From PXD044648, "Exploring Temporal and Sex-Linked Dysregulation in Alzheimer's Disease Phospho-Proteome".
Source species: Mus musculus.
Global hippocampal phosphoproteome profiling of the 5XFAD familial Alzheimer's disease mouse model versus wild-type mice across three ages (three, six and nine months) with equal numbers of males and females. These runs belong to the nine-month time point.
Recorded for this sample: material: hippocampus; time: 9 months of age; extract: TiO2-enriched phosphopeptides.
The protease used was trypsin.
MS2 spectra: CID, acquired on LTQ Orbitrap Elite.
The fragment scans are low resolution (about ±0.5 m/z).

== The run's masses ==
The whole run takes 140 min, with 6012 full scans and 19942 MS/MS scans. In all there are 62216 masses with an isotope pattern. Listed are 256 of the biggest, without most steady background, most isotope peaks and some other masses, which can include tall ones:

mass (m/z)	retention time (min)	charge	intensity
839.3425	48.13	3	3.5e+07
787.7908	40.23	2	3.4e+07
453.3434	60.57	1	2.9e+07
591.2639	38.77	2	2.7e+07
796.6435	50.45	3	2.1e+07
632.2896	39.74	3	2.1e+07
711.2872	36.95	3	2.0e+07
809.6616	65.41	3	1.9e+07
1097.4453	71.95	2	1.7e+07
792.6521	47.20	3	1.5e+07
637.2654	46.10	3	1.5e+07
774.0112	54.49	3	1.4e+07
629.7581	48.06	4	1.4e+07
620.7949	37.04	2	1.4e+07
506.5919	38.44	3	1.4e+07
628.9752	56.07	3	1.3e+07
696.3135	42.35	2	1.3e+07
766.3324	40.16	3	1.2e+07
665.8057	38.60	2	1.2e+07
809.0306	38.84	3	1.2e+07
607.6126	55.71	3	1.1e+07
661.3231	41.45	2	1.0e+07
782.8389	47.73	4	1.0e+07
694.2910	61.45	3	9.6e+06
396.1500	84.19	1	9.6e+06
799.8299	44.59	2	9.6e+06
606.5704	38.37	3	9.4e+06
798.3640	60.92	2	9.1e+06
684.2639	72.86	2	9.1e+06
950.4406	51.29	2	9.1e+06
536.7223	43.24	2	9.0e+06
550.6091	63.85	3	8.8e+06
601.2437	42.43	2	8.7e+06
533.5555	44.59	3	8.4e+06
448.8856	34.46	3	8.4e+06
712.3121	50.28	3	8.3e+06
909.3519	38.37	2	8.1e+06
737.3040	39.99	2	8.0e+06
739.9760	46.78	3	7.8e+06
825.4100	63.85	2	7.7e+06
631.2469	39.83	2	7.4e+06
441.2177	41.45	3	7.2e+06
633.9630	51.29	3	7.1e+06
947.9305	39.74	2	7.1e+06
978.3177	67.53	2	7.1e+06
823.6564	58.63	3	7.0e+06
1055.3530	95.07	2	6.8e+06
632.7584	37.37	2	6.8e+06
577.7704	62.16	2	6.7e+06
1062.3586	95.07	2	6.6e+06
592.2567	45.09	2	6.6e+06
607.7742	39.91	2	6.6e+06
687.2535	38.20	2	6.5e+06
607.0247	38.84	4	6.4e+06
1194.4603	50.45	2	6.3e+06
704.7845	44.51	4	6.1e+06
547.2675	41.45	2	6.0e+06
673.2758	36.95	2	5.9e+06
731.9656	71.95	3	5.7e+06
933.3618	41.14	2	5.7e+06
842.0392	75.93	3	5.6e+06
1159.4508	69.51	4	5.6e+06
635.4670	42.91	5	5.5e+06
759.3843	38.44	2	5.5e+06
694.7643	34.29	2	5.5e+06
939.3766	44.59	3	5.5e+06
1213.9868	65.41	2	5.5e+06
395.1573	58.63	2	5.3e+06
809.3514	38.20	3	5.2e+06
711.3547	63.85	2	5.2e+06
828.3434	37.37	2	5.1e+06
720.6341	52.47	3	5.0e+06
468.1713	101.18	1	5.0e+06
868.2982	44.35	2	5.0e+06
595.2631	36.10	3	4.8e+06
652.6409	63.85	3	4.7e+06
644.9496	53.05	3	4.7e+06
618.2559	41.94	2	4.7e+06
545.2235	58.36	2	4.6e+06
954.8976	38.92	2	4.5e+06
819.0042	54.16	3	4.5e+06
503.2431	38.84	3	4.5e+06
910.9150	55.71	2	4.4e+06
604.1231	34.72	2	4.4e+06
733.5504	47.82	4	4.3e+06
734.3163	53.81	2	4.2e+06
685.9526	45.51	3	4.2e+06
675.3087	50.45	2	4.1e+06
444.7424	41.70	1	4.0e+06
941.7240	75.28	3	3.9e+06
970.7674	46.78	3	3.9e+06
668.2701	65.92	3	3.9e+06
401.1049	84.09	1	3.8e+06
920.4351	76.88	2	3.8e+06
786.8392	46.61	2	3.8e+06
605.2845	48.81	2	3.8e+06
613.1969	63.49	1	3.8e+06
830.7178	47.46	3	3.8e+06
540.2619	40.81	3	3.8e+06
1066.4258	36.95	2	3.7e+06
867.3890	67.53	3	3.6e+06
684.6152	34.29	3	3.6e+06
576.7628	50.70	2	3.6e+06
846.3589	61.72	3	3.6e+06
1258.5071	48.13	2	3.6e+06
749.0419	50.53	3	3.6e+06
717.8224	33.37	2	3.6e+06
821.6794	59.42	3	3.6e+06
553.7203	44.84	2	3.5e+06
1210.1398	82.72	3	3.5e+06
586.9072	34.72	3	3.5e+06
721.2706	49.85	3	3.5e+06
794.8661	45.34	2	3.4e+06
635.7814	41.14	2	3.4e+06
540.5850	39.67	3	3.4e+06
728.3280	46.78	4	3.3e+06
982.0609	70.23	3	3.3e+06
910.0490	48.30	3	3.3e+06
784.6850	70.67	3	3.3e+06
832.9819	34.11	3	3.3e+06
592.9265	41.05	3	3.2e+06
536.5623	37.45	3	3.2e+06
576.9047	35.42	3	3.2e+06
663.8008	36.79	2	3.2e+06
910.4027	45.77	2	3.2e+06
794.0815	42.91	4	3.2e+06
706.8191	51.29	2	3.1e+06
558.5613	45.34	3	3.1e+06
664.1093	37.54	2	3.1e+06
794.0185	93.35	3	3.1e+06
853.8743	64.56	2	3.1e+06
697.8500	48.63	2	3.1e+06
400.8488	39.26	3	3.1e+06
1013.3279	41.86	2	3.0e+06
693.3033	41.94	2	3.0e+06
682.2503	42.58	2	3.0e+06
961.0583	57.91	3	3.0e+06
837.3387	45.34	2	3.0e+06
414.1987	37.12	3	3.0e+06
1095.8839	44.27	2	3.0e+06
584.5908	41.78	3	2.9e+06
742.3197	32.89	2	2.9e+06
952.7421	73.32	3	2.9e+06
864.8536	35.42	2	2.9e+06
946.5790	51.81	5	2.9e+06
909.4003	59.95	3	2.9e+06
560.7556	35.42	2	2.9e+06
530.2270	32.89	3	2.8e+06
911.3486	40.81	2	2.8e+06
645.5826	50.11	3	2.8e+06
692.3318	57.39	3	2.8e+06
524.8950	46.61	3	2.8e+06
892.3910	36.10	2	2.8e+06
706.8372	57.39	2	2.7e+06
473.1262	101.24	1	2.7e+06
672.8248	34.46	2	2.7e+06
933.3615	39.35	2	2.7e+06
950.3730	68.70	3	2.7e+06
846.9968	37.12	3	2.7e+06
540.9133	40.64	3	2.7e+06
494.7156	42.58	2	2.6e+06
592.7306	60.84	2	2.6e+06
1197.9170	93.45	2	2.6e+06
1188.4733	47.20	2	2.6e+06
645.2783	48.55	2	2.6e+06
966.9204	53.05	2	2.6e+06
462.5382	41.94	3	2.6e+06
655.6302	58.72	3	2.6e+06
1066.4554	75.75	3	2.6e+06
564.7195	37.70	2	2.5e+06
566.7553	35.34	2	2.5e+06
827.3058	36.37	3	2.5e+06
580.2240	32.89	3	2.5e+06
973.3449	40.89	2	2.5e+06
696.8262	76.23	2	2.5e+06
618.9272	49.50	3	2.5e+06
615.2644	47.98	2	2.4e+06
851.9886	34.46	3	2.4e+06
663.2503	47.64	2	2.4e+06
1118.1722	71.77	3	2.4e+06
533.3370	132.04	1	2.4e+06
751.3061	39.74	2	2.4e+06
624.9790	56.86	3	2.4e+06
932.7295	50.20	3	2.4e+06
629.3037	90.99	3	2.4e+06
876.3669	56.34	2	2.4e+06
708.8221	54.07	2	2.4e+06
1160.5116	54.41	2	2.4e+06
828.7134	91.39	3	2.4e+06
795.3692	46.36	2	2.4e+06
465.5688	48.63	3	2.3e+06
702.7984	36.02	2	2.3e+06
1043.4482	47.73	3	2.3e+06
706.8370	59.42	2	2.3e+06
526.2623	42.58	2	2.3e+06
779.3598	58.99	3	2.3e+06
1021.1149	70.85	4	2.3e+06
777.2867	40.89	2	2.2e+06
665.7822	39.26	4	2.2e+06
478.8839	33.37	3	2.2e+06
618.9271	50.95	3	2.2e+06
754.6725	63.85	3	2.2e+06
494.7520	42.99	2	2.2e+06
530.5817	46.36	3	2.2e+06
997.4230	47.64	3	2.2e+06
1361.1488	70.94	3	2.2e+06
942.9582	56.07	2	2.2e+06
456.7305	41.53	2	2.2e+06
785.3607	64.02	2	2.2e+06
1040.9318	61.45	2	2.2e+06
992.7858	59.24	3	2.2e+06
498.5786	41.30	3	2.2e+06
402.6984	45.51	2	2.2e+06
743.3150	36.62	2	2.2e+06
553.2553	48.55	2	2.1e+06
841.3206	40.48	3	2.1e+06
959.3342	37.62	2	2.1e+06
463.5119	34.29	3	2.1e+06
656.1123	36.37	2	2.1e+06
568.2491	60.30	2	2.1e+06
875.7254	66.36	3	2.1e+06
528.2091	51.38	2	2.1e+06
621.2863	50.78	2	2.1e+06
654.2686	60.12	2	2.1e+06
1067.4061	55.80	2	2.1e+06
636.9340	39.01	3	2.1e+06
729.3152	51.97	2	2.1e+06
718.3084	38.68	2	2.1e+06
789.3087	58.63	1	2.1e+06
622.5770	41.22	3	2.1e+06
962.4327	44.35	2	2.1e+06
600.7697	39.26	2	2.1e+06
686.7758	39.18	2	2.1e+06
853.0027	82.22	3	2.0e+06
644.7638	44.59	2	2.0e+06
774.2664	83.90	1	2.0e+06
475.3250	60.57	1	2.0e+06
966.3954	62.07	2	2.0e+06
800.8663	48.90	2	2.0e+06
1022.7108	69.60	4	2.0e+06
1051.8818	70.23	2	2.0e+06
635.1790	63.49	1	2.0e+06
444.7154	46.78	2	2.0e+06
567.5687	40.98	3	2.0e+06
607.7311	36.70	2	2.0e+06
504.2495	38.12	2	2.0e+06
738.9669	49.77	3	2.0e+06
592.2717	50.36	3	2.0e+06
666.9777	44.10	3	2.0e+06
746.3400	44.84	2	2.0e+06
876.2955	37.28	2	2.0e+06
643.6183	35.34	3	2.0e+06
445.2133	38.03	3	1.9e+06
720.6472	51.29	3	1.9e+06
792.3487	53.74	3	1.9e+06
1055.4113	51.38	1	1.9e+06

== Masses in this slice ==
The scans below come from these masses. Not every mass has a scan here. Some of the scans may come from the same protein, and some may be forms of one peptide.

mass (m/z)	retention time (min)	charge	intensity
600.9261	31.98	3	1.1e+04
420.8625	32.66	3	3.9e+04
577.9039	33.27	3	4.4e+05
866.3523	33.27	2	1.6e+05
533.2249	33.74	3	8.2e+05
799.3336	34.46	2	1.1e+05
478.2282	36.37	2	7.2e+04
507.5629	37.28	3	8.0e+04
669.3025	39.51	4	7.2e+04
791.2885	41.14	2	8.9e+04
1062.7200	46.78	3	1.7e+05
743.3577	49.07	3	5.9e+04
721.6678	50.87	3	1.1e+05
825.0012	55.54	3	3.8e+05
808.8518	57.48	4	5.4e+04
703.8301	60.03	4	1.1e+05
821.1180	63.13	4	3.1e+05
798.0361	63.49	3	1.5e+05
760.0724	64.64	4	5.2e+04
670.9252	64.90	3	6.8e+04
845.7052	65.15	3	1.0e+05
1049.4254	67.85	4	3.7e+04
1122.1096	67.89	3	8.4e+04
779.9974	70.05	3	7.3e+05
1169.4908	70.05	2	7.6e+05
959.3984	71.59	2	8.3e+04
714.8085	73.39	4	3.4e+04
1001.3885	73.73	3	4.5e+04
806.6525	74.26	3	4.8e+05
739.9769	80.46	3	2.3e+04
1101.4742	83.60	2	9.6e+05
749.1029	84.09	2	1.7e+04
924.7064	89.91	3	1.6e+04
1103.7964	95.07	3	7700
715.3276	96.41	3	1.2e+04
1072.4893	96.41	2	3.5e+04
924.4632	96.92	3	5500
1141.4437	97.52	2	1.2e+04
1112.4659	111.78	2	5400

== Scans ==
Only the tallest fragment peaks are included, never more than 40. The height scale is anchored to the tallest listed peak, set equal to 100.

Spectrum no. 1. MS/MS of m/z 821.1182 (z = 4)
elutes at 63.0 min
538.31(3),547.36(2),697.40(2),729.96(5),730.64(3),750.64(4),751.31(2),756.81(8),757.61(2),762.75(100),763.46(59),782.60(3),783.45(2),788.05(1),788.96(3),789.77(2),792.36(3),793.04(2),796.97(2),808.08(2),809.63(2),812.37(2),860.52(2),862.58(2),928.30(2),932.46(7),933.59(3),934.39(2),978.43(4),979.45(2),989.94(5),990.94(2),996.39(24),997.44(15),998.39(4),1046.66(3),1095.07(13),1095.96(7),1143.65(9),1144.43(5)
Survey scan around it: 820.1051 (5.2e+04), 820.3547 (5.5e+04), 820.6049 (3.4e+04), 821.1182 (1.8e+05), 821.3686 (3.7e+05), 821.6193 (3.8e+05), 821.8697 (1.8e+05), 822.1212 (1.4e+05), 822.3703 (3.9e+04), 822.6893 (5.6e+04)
Assigned peaks: 762.75 y20^3+, 996.39 b10, 997.44 b10 iso1, 1095.07 y19^2+, 1143.65 y20^2+, 932.46 y16^2+, 989.94 y17^2+, 812.37 b8, 697.40 b7, 860.52 y14^2+
Best hit: APISLSQDPSPPLN[Deamidated]GSTT[Phospho]S[Phospho]C[Carbamidomethyl]GPDRRTPSPK
Chance of being right: 0.80

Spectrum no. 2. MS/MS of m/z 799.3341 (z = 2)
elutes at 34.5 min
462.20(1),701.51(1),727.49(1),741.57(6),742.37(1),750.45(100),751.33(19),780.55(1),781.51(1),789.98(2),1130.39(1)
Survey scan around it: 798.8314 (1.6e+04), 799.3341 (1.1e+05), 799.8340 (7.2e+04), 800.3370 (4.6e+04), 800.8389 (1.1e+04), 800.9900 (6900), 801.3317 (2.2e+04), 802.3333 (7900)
Assigned peaks: 750.45 p-H3PO4^2+
Best hit: SGS[Phospho]RPQSPSGDAESR
Chance of being right: 0.35
Runners-up: SGSRPQS[Phospho]PSGDAESR (0.30); S[Phospho]GSRPQSPSGDAESR (0.20)
Positional isomers that this scan does not fully resolve.

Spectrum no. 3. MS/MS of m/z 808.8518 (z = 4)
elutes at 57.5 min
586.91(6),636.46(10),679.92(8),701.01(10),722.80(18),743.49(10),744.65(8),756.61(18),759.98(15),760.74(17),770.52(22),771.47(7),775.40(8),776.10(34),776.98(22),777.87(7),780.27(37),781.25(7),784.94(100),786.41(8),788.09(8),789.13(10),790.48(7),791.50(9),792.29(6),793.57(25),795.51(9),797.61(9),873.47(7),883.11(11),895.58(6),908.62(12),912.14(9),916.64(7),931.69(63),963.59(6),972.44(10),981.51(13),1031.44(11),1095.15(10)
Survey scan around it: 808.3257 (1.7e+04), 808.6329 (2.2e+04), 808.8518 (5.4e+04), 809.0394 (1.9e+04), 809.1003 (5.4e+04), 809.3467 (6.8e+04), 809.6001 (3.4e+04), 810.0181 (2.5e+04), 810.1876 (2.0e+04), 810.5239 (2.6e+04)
Assigned peaks: 981.51 y17^2+, 636.46 b14^2+, 1095.15 y20^2+, 701.01 b15^2+, 679.92 y11^2+, 873.47 y15^2+, 586.91 b13^2+
Best hit: KAEGATLSNATGAVESTSQAGDRGSVS[Phospho]S[Phospho]YDR
Chance of being right: 0.05
Runners-up: KAEGATLSNATGAVESTSQAGDRGS[Phospho]VSS[Phospho]YDR (0.05); KAEGATLSNATGAVESTS[Phospho]QAGDRGSVSS[Phospho]YDR (0.05); KAEGATLSNATGAVESTSQAGDRGS[Phospho]VS[Phospho]SYDR (0.05)
Positional isomers that this scan does not fully resolve.

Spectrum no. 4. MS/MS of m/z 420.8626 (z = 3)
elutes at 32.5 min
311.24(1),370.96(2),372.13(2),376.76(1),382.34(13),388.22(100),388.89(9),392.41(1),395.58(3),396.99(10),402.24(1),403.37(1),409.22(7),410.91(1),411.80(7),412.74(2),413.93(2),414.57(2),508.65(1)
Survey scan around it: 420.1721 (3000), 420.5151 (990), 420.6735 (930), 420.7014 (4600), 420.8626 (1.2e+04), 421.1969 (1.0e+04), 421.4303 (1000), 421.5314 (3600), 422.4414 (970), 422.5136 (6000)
Assigned peaks: 388.22 p-H3PO4^3+
Best hit: RNSS[Phospho]PPPSPNK
Chance of being right: 0.30
Runners-up: RNSSPPPS[Phospho]PNK (0.20); RNS[Phospho]SPPPSPNK (0.05)
Positional isomers that this scan does not fully resolve.

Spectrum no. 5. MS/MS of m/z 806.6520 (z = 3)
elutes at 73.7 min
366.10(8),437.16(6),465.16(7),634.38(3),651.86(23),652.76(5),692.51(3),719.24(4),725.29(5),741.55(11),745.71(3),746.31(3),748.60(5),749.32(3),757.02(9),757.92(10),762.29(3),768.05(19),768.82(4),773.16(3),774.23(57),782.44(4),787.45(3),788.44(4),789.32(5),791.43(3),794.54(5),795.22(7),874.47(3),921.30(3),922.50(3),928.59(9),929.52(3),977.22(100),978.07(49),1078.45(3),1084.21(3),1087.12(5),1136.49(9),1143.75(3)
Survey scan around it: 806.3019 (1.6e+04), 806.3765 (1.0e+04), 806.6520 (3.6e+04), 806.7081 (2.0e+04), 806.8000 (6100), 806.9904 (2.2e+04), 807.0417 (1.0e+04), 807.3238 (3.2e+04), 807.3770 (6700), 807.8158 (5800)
Assigned peaks: 774.23 p-H3PO4^3+, 768.05 b13^2+, 928.59 b8, 1136.49 b19^2+, 782.44 b7-H2O, 762.29 b14-H3PO4^2+, 745.71 y12^2+, 874.47 y14^2+, 634.38 y5, 929.52 b8 iso1
Best hit: VAELEEEQS[Phospho]QGS[Phospho]SSYSDWVK
Chance of being right: 0.15
Runners-up: VAELEEEQS[Phospho]QGSS[Phospho]SYSDWVK (0.15); VAELEEEQSQGS[Phospho]S[Phospho]SYSDWVK (0.10); VAELEEEQS[Phospho]QGSSS[Phospho]YSDWVK (0.05)
Positional isomers that this scan does not fully resolve.

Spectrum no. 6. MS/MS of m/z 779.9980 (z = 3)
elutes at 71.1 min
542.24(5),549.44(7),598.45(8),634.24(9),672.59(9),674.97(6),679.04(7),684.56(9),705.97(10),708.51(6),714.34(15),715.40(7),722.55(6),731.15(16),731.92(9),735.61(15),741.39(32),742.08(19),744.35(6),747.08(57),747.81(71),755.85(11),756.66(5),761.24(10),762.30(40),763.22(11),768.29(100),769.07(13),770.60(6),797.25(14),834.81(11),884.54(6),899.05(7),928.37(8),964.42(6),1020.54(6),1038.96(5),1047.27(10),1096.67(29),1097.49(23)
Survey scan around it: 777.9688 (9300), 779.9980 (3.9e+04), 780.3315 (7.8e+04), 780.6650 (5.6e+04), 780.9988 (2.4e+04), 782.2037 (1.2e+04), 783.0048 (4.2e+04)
Assigned peaks: 747.81 p-H3PO4^3+, 1096.67 b19^2+, 714.34 y5, 834.81 y14^2+, 705.97 y12^2+, 1047.27 b18^2+ or b19-H3PO4^2+, 928.37 b8, 598.45 y10^2+, 899.05 y15^2+, 549.44 y10-H3PO4^2+, 715.40 y5 iso1, 722.55 b14-H2O^2+, 964.42 y7, 542.24 b5
Best hit: VAELEEEQSQGSSSYS[Phospho]DWVK
Chance of being right: 0.25
Runners-up: VAELEEEQSQGS[Phospho]SSYSDWVK (0.25); VAELEEEQSQGSS[Phospho]SYSDWVK (0.15); VAELEEEQSQGSSS[Phospho]YSDWVK (0.10)
Positional isomers that this scan does not fully resolve.

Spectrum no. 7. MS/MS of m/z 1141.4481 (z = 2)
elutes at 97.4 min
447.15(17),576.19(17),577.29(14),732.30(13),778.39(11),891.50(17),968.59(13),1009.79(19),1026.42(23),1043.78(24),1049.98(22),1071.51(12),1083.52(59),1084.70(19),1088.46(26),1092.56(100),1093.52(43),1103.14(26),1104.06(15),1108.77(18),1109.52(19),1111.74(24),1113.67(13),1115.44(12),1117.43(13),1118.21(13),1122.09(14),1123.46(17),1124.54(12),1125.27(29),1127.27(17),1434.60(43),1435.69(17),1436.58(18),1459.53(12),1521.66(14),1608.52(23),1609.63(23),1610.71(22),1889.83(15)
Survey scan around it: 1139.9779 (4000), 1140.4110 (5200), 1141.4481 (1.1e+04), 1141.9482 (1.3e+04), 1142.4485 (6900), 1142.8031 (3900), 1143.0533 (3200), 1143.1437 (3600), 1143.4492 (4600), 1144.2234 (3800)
Assigned peaks: 1092.56 p-H3PO4^2+, 1434.60 y13, 1609.63 b15-H3PO4 iso1, 1608.52 b15-H3PO4, 447.15 y4, 1435.69 y13 iso1, 576.19 y5, 891.50 y8, 1521.66 y14, 1117.43 y10-H2O, 778.39 y7
Best hit: S[Phospho]PES[Phospho]LSSPAMEDLAMEWGGK
Chance of being right: 0.65
Runners-up: S[Phospho]PESLS[Phospho]SPAMEDLAMEWGGK (0.15); S[Phospho]PESLSS[Phospho]PAMEDLAMEWGGK (0.05)
Positional isomers that this scan does not fully resolve.

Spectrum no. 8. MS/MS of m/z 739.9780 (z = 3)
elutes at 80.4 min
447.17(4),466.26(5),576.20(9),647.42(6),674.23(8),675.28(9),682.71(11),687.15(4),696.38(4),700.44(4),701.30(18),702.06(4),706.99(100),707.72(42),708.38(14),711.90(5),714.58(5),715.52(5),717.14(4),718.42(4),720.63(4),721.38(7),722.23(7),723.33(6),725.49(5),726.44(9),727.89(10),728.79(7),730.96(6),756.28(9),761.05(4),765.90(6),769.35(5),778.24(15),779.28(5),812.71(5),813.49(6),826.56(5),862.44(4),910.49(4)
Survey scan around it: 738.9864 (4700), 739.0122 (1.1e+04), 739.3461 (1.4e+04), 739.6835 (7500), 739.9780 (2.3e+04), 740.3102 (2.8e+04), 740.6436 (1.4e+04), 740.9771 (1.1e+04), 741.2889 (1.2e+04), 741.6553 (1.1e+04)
Assigned peaks: 707.72 p-H3PO4^3+, 778.24 y7, 576.20 y5, 756.28 b14^2+, 779.28 y7 iso1, 769.35 y14^2+, 447.17 y4
Best hit: S[Phospho]PESLSSPAM[Oxidation]EDLAMEWGGK
Chance of being right: 0.60
Runners-up: SPES[Phospho]LSSPAM[Oxidation]EDLAMEWGGK (0.15); SPESLS[Phospho]SPAM[Oxidation]EDLAMEWGGK (0.05); SPESLSS[Phospho]PAM[Oxidation]EDLAMEWGGK (0.05)
Positional isomers that this scan does not fully resolve.

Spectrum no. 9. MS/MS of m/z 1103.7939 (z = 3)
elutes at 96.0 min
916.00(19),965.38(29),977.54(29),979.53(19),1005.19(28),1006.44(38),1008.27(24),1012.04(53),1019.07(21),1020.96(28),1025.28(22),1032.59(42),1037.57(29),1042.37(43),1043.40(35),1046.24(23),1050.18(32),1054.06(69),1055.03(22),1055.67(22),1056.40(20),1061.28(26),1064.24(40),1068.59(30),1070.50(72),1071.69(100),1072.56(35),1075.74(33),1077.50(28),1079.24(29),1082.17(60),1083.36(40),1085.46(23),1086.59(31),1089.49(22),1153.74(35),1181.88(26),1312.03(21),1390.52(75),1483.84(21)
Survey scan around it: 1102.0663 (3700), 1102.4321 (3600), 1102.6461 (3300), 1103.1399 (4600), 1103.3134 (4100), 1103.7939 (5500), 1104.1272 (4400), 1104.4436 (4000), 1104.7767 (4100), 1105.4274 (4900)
Assigned peaks: none made
Best hit: none found

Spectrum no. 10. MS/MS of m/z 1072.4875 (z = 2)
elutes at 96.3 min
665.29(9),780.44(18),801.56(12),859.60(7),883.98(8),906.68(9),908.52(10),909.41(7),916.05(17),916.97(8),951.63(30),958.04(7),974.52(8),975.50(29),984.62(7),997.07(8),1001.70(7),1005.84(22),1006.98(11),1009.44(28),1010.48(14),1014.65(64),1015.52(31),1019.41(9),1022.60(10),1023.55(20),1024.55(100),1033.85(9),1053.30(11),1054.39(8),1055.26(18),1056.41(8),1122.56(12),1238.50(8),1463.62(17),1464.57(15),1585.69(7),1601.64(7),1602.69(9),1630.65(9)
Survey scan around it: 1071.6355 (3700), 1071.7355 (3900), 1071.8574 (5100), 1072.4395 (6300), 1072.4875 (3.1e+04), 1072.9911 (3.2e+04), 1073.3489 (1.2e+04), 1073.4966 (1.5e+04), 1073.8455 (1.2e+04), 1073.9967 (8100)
Assigned peaks: 951.63 y16^2+, 1009.44 y8, 1023.55 p-H3PO4^2+, 780.44 y6, 916.05 y15^2+, 1463.62 y12, 1464.57 y12 iso1, 1010.48 y8 iso1, 1122.56 y9, 908.52 y7, 1630.65 y13, 665.29 y5, 909.41 y7 iso1, 859.60 y14^2+
Best hit: ELALSS[Phospho]PEDLTQDFEELK
Chance of being right: 0.85
Runners-up: ELALS[Phospho]SPEDLTQDFEELK (0.10)
Positional isomers that this scan does not fully resolve.

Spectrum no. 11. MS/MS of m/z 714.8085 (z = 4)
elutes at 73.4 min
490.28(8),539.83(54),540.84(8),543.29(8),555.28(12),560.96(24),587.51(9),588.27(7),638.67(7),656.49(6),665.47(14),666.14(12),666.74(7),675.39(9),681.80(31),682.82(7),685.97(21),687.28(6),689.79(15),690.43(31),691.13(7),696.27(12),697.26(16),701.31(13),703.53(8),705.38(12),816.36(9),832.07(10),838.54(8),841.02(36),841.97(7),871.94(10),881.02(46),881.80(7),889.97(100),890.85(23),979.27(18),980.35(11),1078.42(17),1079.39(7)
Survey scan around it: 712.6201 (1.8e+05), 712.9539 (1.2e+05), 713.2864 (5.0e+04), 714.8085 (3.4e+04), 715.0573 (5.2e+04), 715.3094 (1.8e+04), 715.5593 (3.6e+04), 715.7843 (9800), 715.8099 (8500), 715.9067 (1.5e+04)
Assigned peaks: 889.97 y16^2+, 539.83 b10^2+, 881.02 y16-H2O^2+, 841.02 y16-H3PO4^2+ or y15^2+, 690.43 p-H3PO4^4+, 979.27 b9, 1078.42 b10 or y19^2+, 701.31 b7, 696.27 b14^2+, 980.35 b9 iso1, 816.36 b8, 490.28 b9^2+, 543.29 y9^2+
Best hit: TEATQGLDYVPSAGTIS[Phospho]PTSS[Phospho]LEEDK
Chance of being right: 0.30
Runners-up: TEATQGLDYVPSAGTIS[Phospho]PTS[Phospho]SLEEDK (0.25); TEATQGLDYVPSAGTIS[Phospho]PT[Phospho]SSLEEDK (0.10)
Positional isomers that this scan does not fully resolve.

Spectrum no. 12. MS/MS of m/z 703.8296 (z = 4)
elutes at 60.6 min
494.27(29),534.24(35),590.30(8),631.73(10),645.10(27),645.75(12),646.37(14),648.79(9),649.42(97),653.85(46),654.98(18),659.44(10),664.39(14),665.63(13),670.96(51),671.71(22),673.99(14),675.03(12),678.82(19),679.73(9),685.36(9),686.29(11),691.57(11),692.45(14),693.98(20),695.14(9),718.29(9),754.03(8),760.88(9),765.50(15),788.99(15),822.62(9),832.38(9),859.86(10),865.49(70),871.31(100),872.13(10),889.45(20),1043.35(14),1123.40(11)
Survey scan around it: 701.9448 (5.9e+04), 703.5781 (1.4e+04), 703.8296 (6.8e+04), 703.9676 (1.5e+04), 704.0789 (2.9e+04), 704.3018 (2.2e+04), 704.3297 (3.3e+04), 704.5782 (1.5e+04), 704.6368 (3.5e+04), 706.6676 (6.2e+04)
Assigned peaks: none made
Best hit: no peptide assigned

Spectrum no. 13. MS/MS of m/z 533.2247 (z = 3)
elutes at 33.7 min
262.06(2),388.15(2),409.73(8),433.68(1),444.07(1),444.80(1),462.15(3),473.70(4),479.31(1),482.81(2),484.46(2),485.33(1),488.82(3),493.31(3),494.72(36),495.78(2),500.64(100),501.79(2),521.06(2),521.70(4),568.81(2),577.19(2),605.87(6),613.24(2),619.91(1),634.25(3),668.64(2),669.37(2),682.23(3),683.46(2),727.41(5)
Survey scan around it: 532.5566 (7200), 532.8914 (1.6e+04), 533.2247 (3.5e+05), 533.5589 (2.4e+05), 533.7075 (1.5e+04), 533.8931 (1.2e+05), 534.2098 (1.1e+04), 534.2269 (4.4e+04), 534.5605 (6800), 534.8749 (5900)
Assigned peaks: 500.64 p-H3PO4^3+, 409.73 y8^2+, 605.87 y11^2+, 727.41 y13^2+, 473.70 b9-H2O^2+, 634.25 y6, 493.31 y9^2+, 682.23 b7-H3PO4, 668.64 b13^2+, 388.15 b4, 262.06 y2, 482.81 b9^2+, 568.81 b11^2+
Best hit: SGSRPQS[Phospho]PSGDAESR
Chance of being right: 0.95

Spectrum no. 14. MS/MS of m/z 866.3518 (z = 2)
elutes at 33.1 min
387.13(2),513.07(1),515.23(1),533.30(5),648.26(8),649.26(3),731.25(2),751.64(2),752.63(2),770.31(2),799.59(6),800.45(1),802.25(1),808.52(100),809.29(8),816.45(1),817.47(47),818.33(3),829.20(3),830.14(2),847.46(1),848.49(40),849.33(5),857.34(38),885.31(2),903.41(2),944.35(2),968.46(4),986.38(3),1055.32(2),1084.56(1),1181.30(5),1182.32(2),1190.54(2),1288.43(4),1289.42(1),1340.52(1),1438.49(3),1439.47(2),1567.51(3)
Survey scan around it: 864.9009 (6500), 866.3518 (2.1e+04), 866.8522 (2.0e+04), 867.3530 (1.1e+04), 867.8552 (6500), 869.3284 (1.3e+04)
Assigned peaks: 817.47 p-H3PO4^2+, 857.34 p-H2O^2+, 648.26 y5, 1181.30 b10-H2O, 533.30 y4, 1288.43 y10, 1438.49 b12-H2O, 829.20 y6, 986.38 b9-H3PO4, 1567.51 b13-H2O, 649.26 y5 iso1, 731.25 y6-H3PO4, 885.31 b8-H2O, 770.31 b7-H2O, 1190.54 y10-H3PO4, 903.41 b8, 830.14 y6 iso1, 1055.32 y8-H2O
Best hit: ETNVSKEDT[Phospho]DQEEK
Chance of being right: 0.98

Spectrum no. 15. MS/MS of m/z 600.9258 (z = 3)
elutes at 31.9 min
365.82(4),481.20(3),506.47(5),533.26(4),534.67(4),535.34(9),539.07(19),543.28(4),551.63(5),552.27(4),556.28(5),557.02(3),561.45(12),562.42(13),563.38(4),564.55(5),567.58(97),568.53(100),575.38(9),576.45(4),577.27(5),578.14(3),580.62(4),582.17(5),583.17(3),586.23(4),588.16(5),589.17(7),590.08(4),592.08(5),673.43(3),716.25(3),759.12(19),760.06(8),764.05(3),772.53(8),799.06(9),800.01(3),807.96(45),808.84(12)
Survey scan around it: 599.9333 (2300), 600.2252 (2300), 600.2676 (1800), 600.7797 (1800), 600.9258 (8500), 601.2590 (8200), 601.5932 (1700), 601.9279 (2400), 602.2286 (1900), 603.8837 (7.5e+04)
Assigned peaks: 568.53 p-H3PO4^3+, 807.96 y14^2+, 539.07 y14^3+, 759.12 y14-H3PO4^2+, 799.06 y14-H2O^2+, 772.53 y13^2+, 586.23 b12-H3PO4^2+, 673.43 b7
Best hit: SVAGKDDNADT[Phospho]DQEKK
Chance of being right: 0.90

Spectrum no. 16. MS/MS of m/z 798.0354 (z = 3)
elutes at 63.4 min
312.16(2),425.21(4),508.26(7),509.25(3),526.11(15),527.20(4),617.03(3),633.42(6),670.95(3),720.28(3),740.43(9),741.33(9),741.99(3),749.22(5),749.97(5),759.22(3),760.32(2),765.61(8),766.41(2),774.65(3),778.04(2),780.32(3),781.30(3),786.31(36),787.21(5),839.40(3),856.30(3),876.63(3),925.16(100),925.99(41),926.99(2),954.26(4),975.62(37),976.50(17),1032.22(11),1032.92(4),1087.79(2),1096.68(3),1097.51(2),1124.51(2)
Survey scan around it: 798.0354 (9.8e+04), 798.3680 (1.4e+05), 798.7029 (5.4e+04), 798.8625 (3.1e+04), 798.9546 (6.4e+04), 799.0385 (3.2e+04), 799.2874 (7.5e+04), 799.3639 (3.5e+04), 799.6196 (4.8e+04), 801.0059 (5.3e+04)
Assigned peaks: 925.16 y16^2+, 975.62 y17^2+, 526.11 b5-H2O or b10-H2O^2+, 1032.22 y18^2+, 425.21 b4-H2O, 1096.68 y19^2+
Best hit: EAELTPENIAAAREES[Phospho]EPEVK
Chance of being right: 0.90

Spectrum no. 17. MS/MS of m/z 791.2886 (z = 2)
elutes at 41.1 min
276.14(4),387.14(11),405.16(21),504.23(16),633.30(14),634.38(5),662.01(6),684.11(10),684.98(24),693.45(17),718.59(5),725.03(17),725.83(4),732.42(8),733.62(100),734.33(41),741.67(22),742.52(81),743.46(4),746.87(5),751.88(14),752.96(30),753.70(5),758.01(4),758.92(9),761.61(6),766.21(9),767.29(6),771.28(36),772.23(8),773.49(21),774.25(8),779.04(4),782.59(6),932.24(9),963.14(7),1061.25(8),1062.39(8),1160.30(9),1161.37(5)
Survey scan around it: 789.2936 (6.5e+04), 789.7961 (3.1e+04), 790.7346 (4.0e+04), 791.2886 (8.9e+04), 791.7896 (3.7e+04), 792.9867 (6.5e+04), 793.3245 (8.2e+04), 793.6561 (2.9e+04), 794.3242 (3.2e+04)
Assigned peaks: 742.52 p-H3PO4^2+, 405.16 y3, 504.23 y4, 633.30 y5, 387.14 y3-H2O, 684.11 y11^2+, 1160.30 b10-NH3, 932.24 b8-NH3, 1061.25 b9-NH3, 732.42 y6, 634.38 y5 iso1, 1161.37 b10-NH3 iso1, 276.14 y2
Best hit: QSNAS[Phospho]S[Phospho]DVEVEEK
Chance of being right: 0.55
Runners-up: QS[Phospho]NASS[Phospho]DVEVEEK (0.25); QS[Phospho]NAS[Phospho]SDVEVEEK (0.20)
Positional isomers that this scan does not fully resolve.

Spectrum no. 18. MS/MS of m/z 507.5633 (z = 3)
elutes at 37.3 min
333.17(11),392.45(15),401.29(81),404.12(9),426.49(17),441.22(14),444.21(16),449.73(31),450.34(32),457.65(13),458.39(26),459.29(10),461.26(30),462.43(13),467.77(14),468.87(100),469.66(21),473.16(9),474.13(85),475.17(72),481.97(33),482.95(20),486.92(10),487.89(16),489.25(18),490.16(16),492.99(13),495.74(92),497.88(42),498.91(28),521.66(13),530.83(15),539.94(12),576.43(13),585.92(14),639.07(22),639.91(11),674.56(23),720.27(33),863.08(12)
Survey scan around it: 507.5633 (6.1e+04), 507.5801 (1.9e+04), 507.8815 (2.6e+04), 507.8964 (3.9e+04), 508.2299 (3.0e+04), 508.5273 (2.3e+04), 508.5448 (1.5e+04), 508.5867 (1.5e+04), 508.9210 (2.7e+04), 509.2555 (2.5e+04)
Assigned peaks: 401.29 y8^2+, 481.97 b9-H3PO4^2+, 720.27 b6, 461.26 y5, 444.21 y5-NH3, 530.83 b9^2+, 585.92 b11-H2O^2+, 333.17 y3, 404.12 y4
Best hit: KES[Phospho]PPTPDQGAASR
Chance of being right: 0.70
Runners-up: KESPPT[Phospho]PDQGAASR (0.15)
Positional isomers that this scan does not fully resolve.

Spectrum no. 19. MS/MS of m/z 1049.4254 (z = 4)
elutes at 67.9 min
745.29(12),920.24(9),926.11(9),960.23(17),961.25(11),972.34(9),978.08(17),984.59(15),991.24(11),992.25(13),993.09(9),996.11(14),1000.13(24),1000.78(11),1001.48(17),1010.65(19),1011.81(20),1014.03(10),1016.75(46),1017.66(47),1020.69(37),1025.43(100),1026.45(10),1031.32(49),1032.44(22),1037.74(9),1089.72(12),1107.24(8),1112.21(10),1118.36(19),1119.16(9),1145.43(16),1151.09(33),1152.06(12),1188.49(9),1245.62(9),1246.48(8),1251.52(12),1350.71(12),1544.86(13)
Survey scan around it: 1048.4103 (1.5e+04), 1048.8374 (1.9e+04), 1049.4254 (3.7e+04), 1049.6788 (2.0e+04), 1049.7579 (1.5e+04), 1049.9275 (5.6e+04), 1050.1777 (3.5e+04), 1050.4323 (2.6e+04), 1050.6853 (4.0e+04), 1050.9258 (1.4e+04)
Assigned peaks: 1025.43 p-H3PO4^4+, 1151.09 y31^3+, 960.23 y8, 978.08 b19^2+, 1544.86 b29^2+, 1089.72 y29^3+, 745.29 b7, 961.25 y8 iso1, 1107.24 y9
Best hit: VESSENVPSPTHPPVVINAADDDEDDDDQFSEEGDES[Phospho]K
Chance of being right: 0.30
Runners-up: VESSENVPSPTHPPVVINAADDDEDDDDQFS[Phospho]EEGDESK (0.25)
Positional isomers that this scan does not fully resolve.

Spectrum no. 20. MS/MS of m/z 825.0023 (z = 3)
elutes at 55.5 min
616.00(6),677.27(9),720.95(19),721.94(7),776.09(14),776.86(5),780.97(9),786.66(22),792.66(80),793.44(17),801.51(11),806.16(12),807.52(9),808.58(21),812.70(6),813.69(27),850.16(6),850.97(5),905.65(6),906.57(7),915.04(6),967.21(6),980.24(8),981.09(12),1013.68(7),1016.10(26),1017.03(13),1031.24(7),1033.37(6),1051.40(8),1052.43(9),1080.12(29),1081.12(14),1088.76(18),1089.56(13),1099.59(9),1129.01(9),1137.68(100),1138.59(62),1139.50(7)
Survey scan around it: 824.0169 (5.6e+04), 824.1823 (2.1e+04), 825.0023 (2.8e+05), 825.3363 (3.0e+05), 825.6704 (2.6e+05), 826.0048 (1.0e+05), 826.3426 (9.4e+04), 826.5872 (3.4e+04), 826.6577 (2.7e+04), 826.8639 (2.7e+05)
Assigned peaks: 1137.68 y21^2+, 792.66 p-H3PO4^3+, 1080.12 y20^2+, 1016.10 y18^2+, 720.95 y13^2+ or b14-H3PO4^2+, 1088.76 y21-H3PO4^2+, 806.16 y8, 801.51 y15-H3PO4^2+ or y22^3+, 1099.59 b21^2+, 677.27 y7, 1051.40 y19^2+, 1013.68 b19^2+, 1031.24 y20-H3PO4^2+, 1033.37 b10, 967.21 y18-H3PO4^2+, 915.04 y16^2+, 616.00 y11^2+
Best hit: AQDGAAMEMQPLKS[Phospho]EEGGDGDEK
Chance of being right: 0.99

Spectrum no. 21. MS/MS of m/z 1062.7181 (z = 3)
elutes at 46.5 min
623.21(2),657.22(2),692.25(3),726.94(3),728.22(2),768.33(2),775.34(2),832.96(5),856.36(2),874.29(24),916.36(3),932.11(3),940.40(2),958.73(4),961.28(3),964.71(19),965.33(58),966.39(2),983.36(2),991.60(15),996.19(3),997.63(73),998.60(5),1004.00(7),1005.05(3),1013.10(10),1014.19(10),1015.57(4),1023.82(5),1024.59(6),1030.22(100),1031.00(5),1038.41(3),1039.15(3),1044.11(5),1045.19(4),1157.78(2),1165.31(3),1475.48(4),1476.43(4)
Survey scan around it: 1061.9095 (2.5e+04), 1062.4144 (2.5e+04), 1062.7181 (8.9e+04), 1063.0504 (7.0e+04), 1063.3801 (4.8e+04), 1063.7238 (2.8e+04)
Assigned peaks: none made
Best hit: no peptide assigned

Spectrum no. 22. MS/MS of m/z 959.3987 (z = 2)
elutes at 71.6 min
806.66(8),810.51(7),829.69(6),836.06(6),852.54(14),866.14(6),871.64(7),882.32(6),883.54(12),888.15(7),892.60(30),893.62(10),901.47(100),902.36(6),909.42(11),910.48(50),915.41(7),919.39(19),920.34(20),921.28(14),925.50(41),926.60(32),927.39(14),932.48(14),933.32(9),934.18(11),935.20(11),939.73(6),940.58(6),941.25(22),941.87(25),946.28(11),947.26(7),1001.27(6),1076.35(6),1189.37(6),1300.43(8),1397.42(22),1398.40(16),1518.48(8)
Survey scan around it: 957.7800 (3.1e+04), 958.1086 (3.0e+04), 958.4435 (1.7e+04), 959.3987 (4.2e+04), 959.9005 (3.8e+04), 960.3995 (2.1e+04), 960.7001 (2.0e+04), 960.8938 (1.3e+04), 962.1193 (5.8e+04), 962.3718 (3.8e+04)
Assigned peaks: 910.48 p-H3PO4^2+, 1397.42 y12, 1398.40 y12 iso1, 1518.48 b15, 1300.43 y11, 829.69 y15^2+, 1189.37 b12, 866.14 y7, 1076.35 y9
Best hit: SATSSSPGS[Phospho]PLHSLETS[Phospho]L
Chance of being right: 0.60
Runners-up: SATSSSPGS[Phospho]PIHSLETS[Phospho]L (0.20)
Mass alone cannot separate the I and L versions.

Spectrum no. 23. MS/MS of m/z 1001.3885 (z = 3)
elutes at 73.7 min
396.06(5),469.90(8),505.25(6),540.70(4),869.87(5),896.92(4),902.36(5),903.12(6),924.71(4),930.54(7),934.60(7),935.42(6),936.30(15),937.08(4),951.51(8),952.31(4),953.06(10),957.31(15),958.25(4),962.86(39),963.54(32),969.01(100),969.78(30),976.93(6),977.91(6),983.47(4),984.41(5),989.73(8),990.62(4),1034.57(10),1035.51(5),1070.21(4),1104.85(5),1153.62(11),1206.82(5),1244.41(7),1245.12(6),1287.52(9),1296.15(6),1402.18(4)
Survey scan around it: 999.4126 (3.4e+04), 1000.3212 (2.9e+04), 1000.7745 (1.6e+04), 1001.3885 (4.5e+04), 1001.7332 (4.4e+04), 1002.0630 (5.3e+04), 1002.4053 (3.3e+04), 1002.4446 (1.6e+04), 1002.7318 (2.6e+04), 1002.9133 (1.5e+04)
Assigned peaks: 969.01 p-H3PO4^3+, 1153.62 y20^2+, 1034.57 y18^2+, 953.06 b17-H2O^2+, 1287.52 b24-H3PO4^2+, 469.90 y7^2+, 934.60 y16^2+, 505.25 y8^2+, 1296.15 y23-H3PO4^2+, 869.87 y15^2+, 1070.21 y19^2+, 1402.18 y24^2+
Best hit: AQNS[Phospho]TDS[Phospho]AAEEEEEAEAAAFPEAYRR
Chance of being right: 0.65
Runners-up: AQNST[Phospho]DS[Phospho]AAEEEEEAEAAAFPEAYRR (0.20); AQNS[Phospho]T[Phospho]DSAAEEEEEAEAAAFPEAYRR (0.05)
Positional isomers that this scan does not fully resolve.

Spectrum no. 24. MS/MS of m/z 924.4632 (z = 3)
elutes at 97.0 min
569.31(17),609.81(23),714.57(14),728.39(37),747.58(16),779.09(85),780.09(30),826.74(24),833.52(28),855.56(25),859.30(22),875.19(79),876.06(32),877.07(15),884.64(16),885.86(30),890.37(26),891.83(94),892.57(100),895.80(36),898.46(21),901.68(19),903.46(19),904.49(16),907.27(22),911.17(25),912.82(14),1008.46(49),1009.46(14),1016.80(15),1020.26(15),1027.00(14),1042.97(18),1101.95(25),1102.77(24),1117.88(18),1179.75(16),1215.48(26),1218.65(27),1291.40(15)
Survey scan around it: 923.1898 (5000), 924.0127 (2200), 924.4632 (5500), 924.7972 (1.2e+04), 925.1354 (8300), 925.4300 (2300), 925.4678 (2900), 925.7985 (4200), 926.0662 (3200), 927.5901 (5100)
Assigned peaks: 891.83 p-H3PO4^3+, 779.09 y14^2+, 875.19 y16-H2O^2+, 1008.46 y9, 728.39 b14-H3PO4^2+, 833.52 b16-H3PO4^2+ or b7, 1218.65 y11, 1215.48 b11, 1101.95 y20^2+, 609.81 y11^2+, 907.27 b9-H3PO4, 569.31 b5, 1020.26 b19-H3PO4^2+, 912.82 y17^2+, 1009.46 y9 iso1
Best hit: NVNQLS[Phospho]PDGPLPQLPLPYINSSATR
Chance of being right: 0.90

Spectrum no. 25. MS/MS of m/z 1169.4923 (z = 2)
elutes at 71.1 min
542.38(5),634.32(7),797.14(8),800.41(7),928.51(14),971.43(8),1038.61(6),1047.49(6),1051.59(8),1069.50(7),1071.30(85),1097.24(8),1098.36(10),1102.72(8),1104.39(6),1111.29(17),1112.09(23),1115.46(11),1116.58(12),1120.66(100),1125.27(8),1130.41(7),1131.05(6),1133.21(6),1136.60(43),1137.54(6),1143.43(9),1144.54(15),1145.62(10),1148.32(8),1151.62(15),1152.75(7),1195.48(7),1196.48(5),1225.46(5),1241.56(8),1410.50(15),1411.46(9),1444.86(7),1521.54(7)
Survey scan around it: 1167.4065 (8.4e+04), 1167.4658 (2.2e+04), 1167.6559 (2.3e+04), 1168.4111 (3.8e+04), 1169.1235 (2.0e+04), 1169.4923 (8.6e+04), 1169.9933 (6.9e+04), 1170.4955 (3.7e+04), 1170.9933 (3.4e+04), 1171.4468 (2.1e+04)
Assigned peaks: 1120.66 p-H3PO4^2+, 1071.30 y19-H3PO4^2+, 1410.50 y12, 928.51 b8, 1115.46 a10, 1143.43 b10, 1411.46 y12 iso1, 971.43 y8, 634.32 y5, 800.41 b7, 1521.54 y13-NH3, 1195.48 y10, 1196.48 y10 iso1, 542.38 b5, 1225.46 y11-H3PO4
Best hit: VAELEEEQSQGS[Phospho]SSYSDWVK
Chance of being right: 0.40
Runners-up: VAELEEEQSQGSS[Phospho]SYSDWVK (0.20); VAELEEEQSQGSSS[Phospho]YSDWVK (0.15)
Positional isomers that this scan does not fully resolve.

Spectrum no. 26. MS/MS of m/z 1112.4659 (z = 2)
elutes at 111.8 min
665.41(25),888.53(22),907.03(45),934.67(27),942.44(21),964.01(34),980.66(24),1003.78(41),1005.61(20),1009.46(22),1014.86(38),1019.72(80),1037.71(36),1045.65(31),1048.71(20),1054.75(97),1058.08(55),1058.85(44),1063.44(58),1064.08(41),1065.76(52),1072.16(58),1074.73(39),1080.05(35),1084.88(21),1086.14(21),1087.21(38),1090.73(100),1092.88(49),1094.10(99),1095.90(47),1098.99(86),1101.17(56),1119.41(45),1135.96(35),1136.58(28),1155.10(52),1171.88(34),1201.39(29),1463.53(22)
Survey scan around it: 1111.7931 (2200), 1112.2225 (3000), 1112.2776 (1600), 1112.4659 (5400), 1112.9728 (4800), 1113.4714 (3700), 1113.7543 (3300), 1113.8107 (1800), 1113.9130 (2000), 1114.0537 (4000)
Against scan 10, this peptide measures about 79.96 Da heavier. The peaks in common include scan 10's y5, y8 and y12.
Assigned peaks: 1063.44 p-H3PO4^2+, 907.03 y15-H3PO4^2+, 665.41 y5, 1463.53 y12, 1009.46 y8, 942.44 y16-H3PO4^2+
Best hit: ELALS[Phospho]S[Phospho]PEDLTQDFEELK
Chance of being right: 0.75
Runners-up: ELALSS[Phospho]PEDLT[Phospho]QDFEELK (0.05)
Positional isomers that this scan does not fully resolve.

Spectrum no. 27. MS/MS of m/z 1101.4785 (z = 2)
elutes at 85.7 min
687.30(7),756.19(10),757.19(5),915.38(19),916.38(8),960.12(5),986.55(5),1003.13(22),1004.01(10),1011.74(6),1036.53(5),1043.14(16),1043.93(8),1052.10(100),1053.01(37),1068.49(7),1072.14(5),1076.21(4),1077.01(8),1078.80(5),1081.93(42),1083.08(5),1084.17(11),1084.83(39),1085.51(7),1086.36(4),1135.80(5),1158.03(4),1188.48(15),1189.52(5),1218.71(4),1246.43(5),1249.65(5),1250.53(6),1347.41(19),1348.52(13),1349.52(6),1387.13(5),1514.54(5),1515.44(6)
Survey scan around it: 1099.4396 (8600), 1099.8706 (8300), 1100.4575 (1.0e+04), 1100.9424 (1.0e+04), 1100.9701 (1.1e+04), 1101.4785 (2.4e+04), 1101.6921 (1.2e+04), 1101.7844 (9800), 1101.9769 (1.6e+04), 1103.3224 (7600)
Assigned peaks: 1052.10 p-H3PO4^2+, 1347.41 y12, 915.38 y8, 1188.48 b11-H3PO4, 1348.52 y12 iso1, 916.38 y8 iso1, 687.30 b6, 1250.53 y11, 1515.44 y13 iso1, 1514.54 y13, 1189.52 b11-H3PO4 iso1, 1249.65 y12-H3PO4, 960.12 y17-H3PO4^2+
Best hit: SPFEIIS[Phospho]PPAS[Phospho]PPEMTGQR via the M+1 peak
Chance of being right: 0.75
Runners-up: S[Phospho]PFEIISPPAS[Phospho]PPEMTGQR via the M+1 peak (0.10)
Positional isomers that this scan does not fully resolve.

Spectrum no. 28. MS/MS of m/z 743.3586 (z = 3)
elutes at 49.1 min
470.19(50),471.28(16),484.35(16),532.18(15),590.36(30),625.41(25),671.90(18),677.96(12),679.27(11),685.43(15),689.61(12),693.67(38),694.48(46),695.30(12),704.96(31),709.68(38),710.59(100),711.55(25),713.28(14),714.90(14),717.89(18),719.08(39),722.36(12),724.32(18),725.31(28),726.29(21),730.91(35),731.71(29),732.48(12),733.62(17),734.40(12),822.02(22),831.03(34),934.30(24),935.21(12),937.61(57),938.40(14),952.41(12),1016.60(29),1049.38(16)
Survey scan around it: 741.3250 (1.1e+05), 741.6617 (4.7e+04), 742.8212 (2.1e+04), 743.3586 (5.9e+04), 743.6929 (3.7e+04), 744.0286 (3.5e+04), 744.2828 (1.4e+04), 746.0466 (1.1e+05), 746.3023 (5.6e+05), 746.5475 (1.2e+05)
Assigned peaks: 937.61 y17^2+, 470.19 y4, 831.03 b17-H3PO4^2+, 590.36 y10^2+, 1016.60 y19^2+, 625.41 y17^3+, 1049.38 b11, 484.35 y8^2+, 471.28 y4 iso1
Best hit: VPSAPGQESPVPDTKST[Phospho]PPTR
Chance of being right: 0.45
Runners-up: VPSAPGQESPVPDTKS[Phospho]TPPTR (0.25); VPSAPGQESPVPDT[Phospho]KSTPPTR (0.10)
Positional isomers that this scan does not fully resolve.

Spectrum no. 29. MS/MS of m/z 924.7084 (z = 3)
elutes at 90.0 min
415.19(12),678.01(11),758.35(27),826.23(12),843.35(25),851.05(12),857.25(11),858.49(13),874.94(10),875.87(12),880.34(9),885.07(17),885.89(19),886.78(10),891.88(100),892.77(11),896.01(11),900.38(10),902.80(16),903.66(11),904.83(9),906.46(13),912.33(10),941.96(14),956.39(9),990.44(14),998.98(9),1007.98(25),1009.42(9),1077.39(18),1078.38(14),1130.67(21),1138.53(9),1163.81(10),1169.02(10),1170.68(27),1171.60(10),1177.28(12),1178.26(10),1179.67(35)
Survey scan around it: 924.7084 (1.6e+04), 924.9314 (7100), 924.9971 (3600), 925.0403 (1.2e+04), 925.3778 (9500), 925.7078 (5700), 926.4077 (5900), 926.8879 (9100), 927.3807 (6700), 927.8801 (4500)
Assigned peaks: 891.88 b15^2+, 1179.67 y20^2+, 758.35 b6, 1007.98 y17^2+, 843.35 y7, 1130.67 y20-H3PO4^2+ or y19^2+, 1077.39 y9, 990.44 y8, 1078.38 y9 iso1, 875.87 y15^2+, 415.19 b3, 956.39 b16-H2O^2+, 998.98 y17-H2O^2+
Best hit: DLWPM[Oxidation]VS[Phospho]PEDTQSLSFSEES[Phospho]PSK
Chance of being right: 0.60
Runners-up: DLWPM[Oxidation]VS[Phospho]PEDTQSLSFSEESPS[Phospho]K (0.15); DLWPM[Oxidation]VS[Phospho]PEDTQSLSFS[Phospho]EESPSK (0.05)
Positional isomers that this scan does not fully resolve.

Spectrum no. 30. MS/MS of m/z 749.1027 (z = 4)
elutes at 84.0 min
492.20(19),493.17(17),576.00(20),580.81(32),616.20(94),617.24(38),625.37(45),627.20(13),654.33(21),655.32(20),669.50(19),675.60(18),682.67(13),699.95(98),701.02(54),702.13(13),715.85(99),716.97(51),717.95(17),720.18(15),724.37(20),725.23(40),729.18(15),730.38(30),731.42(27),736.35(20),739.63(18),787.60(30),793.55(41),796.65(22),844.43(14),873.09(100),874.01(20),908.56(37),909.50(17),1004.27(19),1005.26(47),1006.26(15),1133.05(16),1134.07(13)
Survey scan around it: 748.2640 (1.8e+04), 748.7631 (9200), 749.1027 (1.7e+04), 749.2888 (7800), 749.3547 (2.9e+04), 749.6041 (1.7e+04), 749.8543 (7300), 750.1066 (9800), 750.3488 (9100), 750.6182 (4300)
Assigned peaks: 873.09 y16^2+, 616.20 y5, 617.24 y5 iso1, 908.56 y17^2+, 1133.05 b22^2+, 729.18 y6, 844.43 y15^2+, 682.67 b14^2+
Best hit: S[Phospho]PQAQDTLGSLAGGQTGC[Carbamidomethyl]TIQLLPEQDK
Chance of being right: 0.45
Runners-up: SPQAQDT[Phospho]LGSLAGGQTGC[Carbamidomethyl]TIQLLPEQDK (0.15)
Positional isomers that this scan does not fully resolve.

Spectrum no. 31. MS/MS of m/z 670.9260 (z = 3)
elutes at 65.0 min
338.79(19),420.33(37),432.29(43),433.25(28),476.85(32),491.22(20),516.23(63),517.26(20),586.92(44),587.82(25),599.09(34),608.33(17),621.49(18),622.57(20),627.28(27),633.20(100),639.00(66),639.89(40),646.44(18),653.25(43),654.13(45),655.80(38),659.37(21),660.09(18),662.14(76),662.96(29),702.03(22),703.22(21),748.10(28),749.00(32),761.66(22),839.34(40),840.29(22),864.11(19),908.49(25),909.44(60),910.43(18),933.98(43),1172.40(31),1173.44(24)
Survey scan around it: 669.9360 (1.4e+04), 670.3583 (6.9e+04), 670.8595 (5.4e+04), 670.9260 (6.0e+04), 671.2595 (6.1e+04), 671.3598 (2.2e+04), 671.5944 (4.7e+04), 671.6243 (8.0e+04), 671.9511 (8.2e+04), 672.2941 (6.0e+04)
Assigned peaks: 516.23 y4, 586.92 b10^2+, 839.34 y6, 420.33 y6^2+, 476.85 y7^2+, 1172.40 b10, 1173.44 b10 iso1, 702.03 y11^2+, 840.29 y6 iso1, 659.37 b11-H2O^2+ or y5-NH3, 517.26 y4 iso1, 338.79 y5^2+
Best hit: GDIYC[Carbamidomethyl]S[Phospho]DPALYC[Carbamidomethyl]PDER
Chance of being right: 0.80
Runners-up: GDIY[Phospho]C[Carbamidomethyl]SDPALYC[Carbamidomethyl]PDER (0.10)
Positional isomers that this scan does not fully resolve.

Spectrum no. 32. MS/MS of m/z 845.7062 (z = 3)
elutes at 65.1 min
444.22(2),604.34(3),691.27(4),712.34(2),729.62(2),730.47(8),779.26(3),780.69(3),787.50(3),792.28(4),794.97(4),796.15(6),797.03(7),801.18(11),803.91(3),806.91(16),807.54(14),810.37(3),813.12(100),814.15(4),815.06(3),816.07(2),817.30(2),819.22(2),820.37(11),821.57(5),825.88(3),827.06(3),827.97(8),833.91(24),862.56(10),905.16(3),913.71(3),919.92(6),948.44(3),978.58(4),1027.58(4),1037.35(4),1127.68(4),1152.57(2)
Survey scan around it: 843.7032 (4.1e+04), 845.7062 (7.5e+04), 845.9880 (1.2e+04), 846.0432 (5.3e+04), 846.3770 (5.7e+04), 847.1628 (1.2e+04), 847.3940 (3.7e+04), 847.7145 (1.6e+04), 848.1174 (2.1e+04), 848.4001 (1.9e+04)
Assigned peaks: 813.12 p-H3PO4^3+, 730.47 y14^2+, 1027.58 y19^2+, 691.27 y6, 1127.68 y21^2+, 792.28 y7, 604.34 y5, 444.22 y4, 1152.57 y11
Best hit: APISLS[Phospho]QDPSPPLN[Deamidated]GSTTSC[Carbamidomethyl]GPDR
Chance of being right: 0.80

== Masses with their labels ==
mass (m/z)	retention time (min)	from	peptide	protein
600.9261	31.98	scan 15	SVAGKDDNADT[Phospho]DQEKK	Kif21a
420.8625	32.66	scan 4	RNSS[Phospho]PPPSPNK (only a guess)	Atp2b1, if the peptide is right
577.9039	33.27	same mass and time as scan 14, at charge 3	ETNVSKEDT[Phospho]DQEEK	Psip1
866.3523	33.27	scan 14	ETNVSKEDT[Phospho]DQEEK	Psip1
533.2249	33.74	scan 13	SGSRPQS[Phospho]PSGDAESR	Kbtbd11
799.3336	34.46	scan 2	SGS[Phospho]RPQSPSGDAESR (site uncertain)	Kbtbd11
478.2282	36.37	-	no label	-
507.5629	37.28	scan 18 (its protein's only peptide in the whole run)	KES[Phospho]PPTPDQGAASR (site uncertain)	Pak5 (rests on one peptide)
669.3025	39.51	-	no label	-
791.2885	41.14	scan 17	QSNAS[Phospho]S[Phospho]DVEVEEK (site uncertain)	Psip1
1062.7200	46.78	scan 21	no label	-
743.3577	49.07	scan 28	VPSAPGQESPVPDTKST[Phospho]PPTR (site uncertain)	Map1a
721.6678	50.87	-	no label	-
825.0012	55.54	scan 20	AQDGAAMEMQPLKS[Phospho]EEGGDGDEK	Atp2b1
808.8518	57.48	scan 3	KAEGATLSNATGAVESTSQAGDRGSVS[Phospho]S[Phospho]YDR (only a guess)	Pacsin1, if the peptide is right
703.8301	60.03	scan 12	no label	-
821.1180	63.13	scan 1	APISLSQDPSPPLN[Deamidated]GSTT[Phospho]S[Phospho]C[Carbamidomethyl]GPDRRTPSPK (uncertain)	Map1a, if the peptide is right
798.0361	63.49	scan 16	EAELTPENIAAAREES[Phospho]EPEVK	Map1a
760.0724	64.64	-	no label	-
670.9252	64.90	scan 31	GDIYC[Carbamidomethyl]S[Phospho]DPALYC[Carbamidomethyl]PDER (site uncertain)	Begain
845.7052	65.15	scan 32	APISLS[Phospho]QDPSPPLN[Deamidated]GSTTSC[Carbamidomethyl]GPDR (uncertain)	Map1a, if the peptide is right
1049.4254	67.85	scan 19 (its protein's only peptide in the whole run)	VESSENVPSPTHPPVVINAADDDEDDDDQFSEEGDES[Phospho]K (only a guess)	Zc3h11a, if the peptide is right (rests on one peptide)
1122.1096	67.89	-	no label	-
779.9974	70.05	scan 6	VAELEEEQSQGSSSYS[Phospho]DWVK (only a guess)	Map1a, if the peptide is right
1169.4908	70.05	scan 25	VAELEEEQSQGS[Phospho]SSYSDWVK (only a guess)	Map1a, if the peptide is right
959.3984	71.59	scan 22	SATSSSPGS[Phospho]PLHSLETS[Phospho]L (uncertain)	Atp2b1 (or a close relative), if the peptide is right
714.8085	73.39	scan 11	TEATQGLDYVPSAGTIS[Phospho]PTSS[Phospho]LEEDK (only a guess)	Map1a, if the peptide is right
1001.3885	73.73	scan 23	AQNS[Phospho]TDS[Phospho]AAEEEEEAEAAAFPEAYRR (site uncertain)	Begain
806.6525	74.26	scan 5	VAELEEEQS[Phospho]QGS[Phospho]SSYSDWVK (only a guess)	Map1a, if the peptide is right
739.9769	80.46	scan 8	S[Phospho]PESLSSPAM[Oxidation]EDLAMEWGGK (site uncertain)	Map1a
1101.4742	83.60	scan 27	SPFEIIS[Phospho]PPAS[Phospho]PPEMTGQR via the M+1 peak (site uncertain)	Map1a
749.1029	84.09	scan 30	S[Phospho]PQAQDTLGSLAGGQTGC[Carbamidomethyl]TIQLLPEQDK (only a guess)	Map1a, if the peptide is right
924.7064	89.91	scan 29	DLWPM[Oxidation]VS[Phospho]PEDTQSLSFSEES[Phospho]PSK (uncertain)	Map1a, if the peptide is right
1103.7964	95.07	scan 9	no label	-
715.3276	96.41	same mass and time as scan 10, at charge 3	ELALSS[Phospho]PEDLTQDFEELK (site uncertain)	Map1a
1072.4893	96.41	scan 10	ELALSS[Phospho]PEDLTQDFEELK (site uncertain)	Map1a
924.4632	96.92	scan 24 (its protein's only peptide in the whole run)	NVNQLS[Phospho]PDGPLPQLPLPYINSSATR	Trappc8 (rests on one peptide)
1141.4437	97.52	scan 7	S[Phospho]PES[Phospho]LSSPAMEDLAMEWGGK (site uncertain)	Map1a
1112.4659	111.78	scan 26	ELALS[Phospho]S[Phospho]PEDLTQDFEELK (site uncertain)	Map1a

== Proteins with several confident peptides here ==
- Scans 7, 8, 10, 16, 26, 27 and 28: 5 peptides of Microtubule-associated protein 1A (Map1a, Q9QYR6). These scans cover residues 522-539, 629-649, 1310-1329 and 1762-1801 of its 2776 residues. Scans 1, 5, 6, 11, 25, 29, 30 and 32 may belong here too.
- Scans 14 and 17: 2 peptides of PC4 and SFRS1-interacting protein (Psip1, Q99JF8). These scans cover residues 101-127 of its 528 residues.
- Scans 23 and 31: 2 peptides of Brain-enriched guanylate kinase-associated protein (Begain, Q68EF6). These scans cover residues 224-239 and 259-284 of its 600 residues.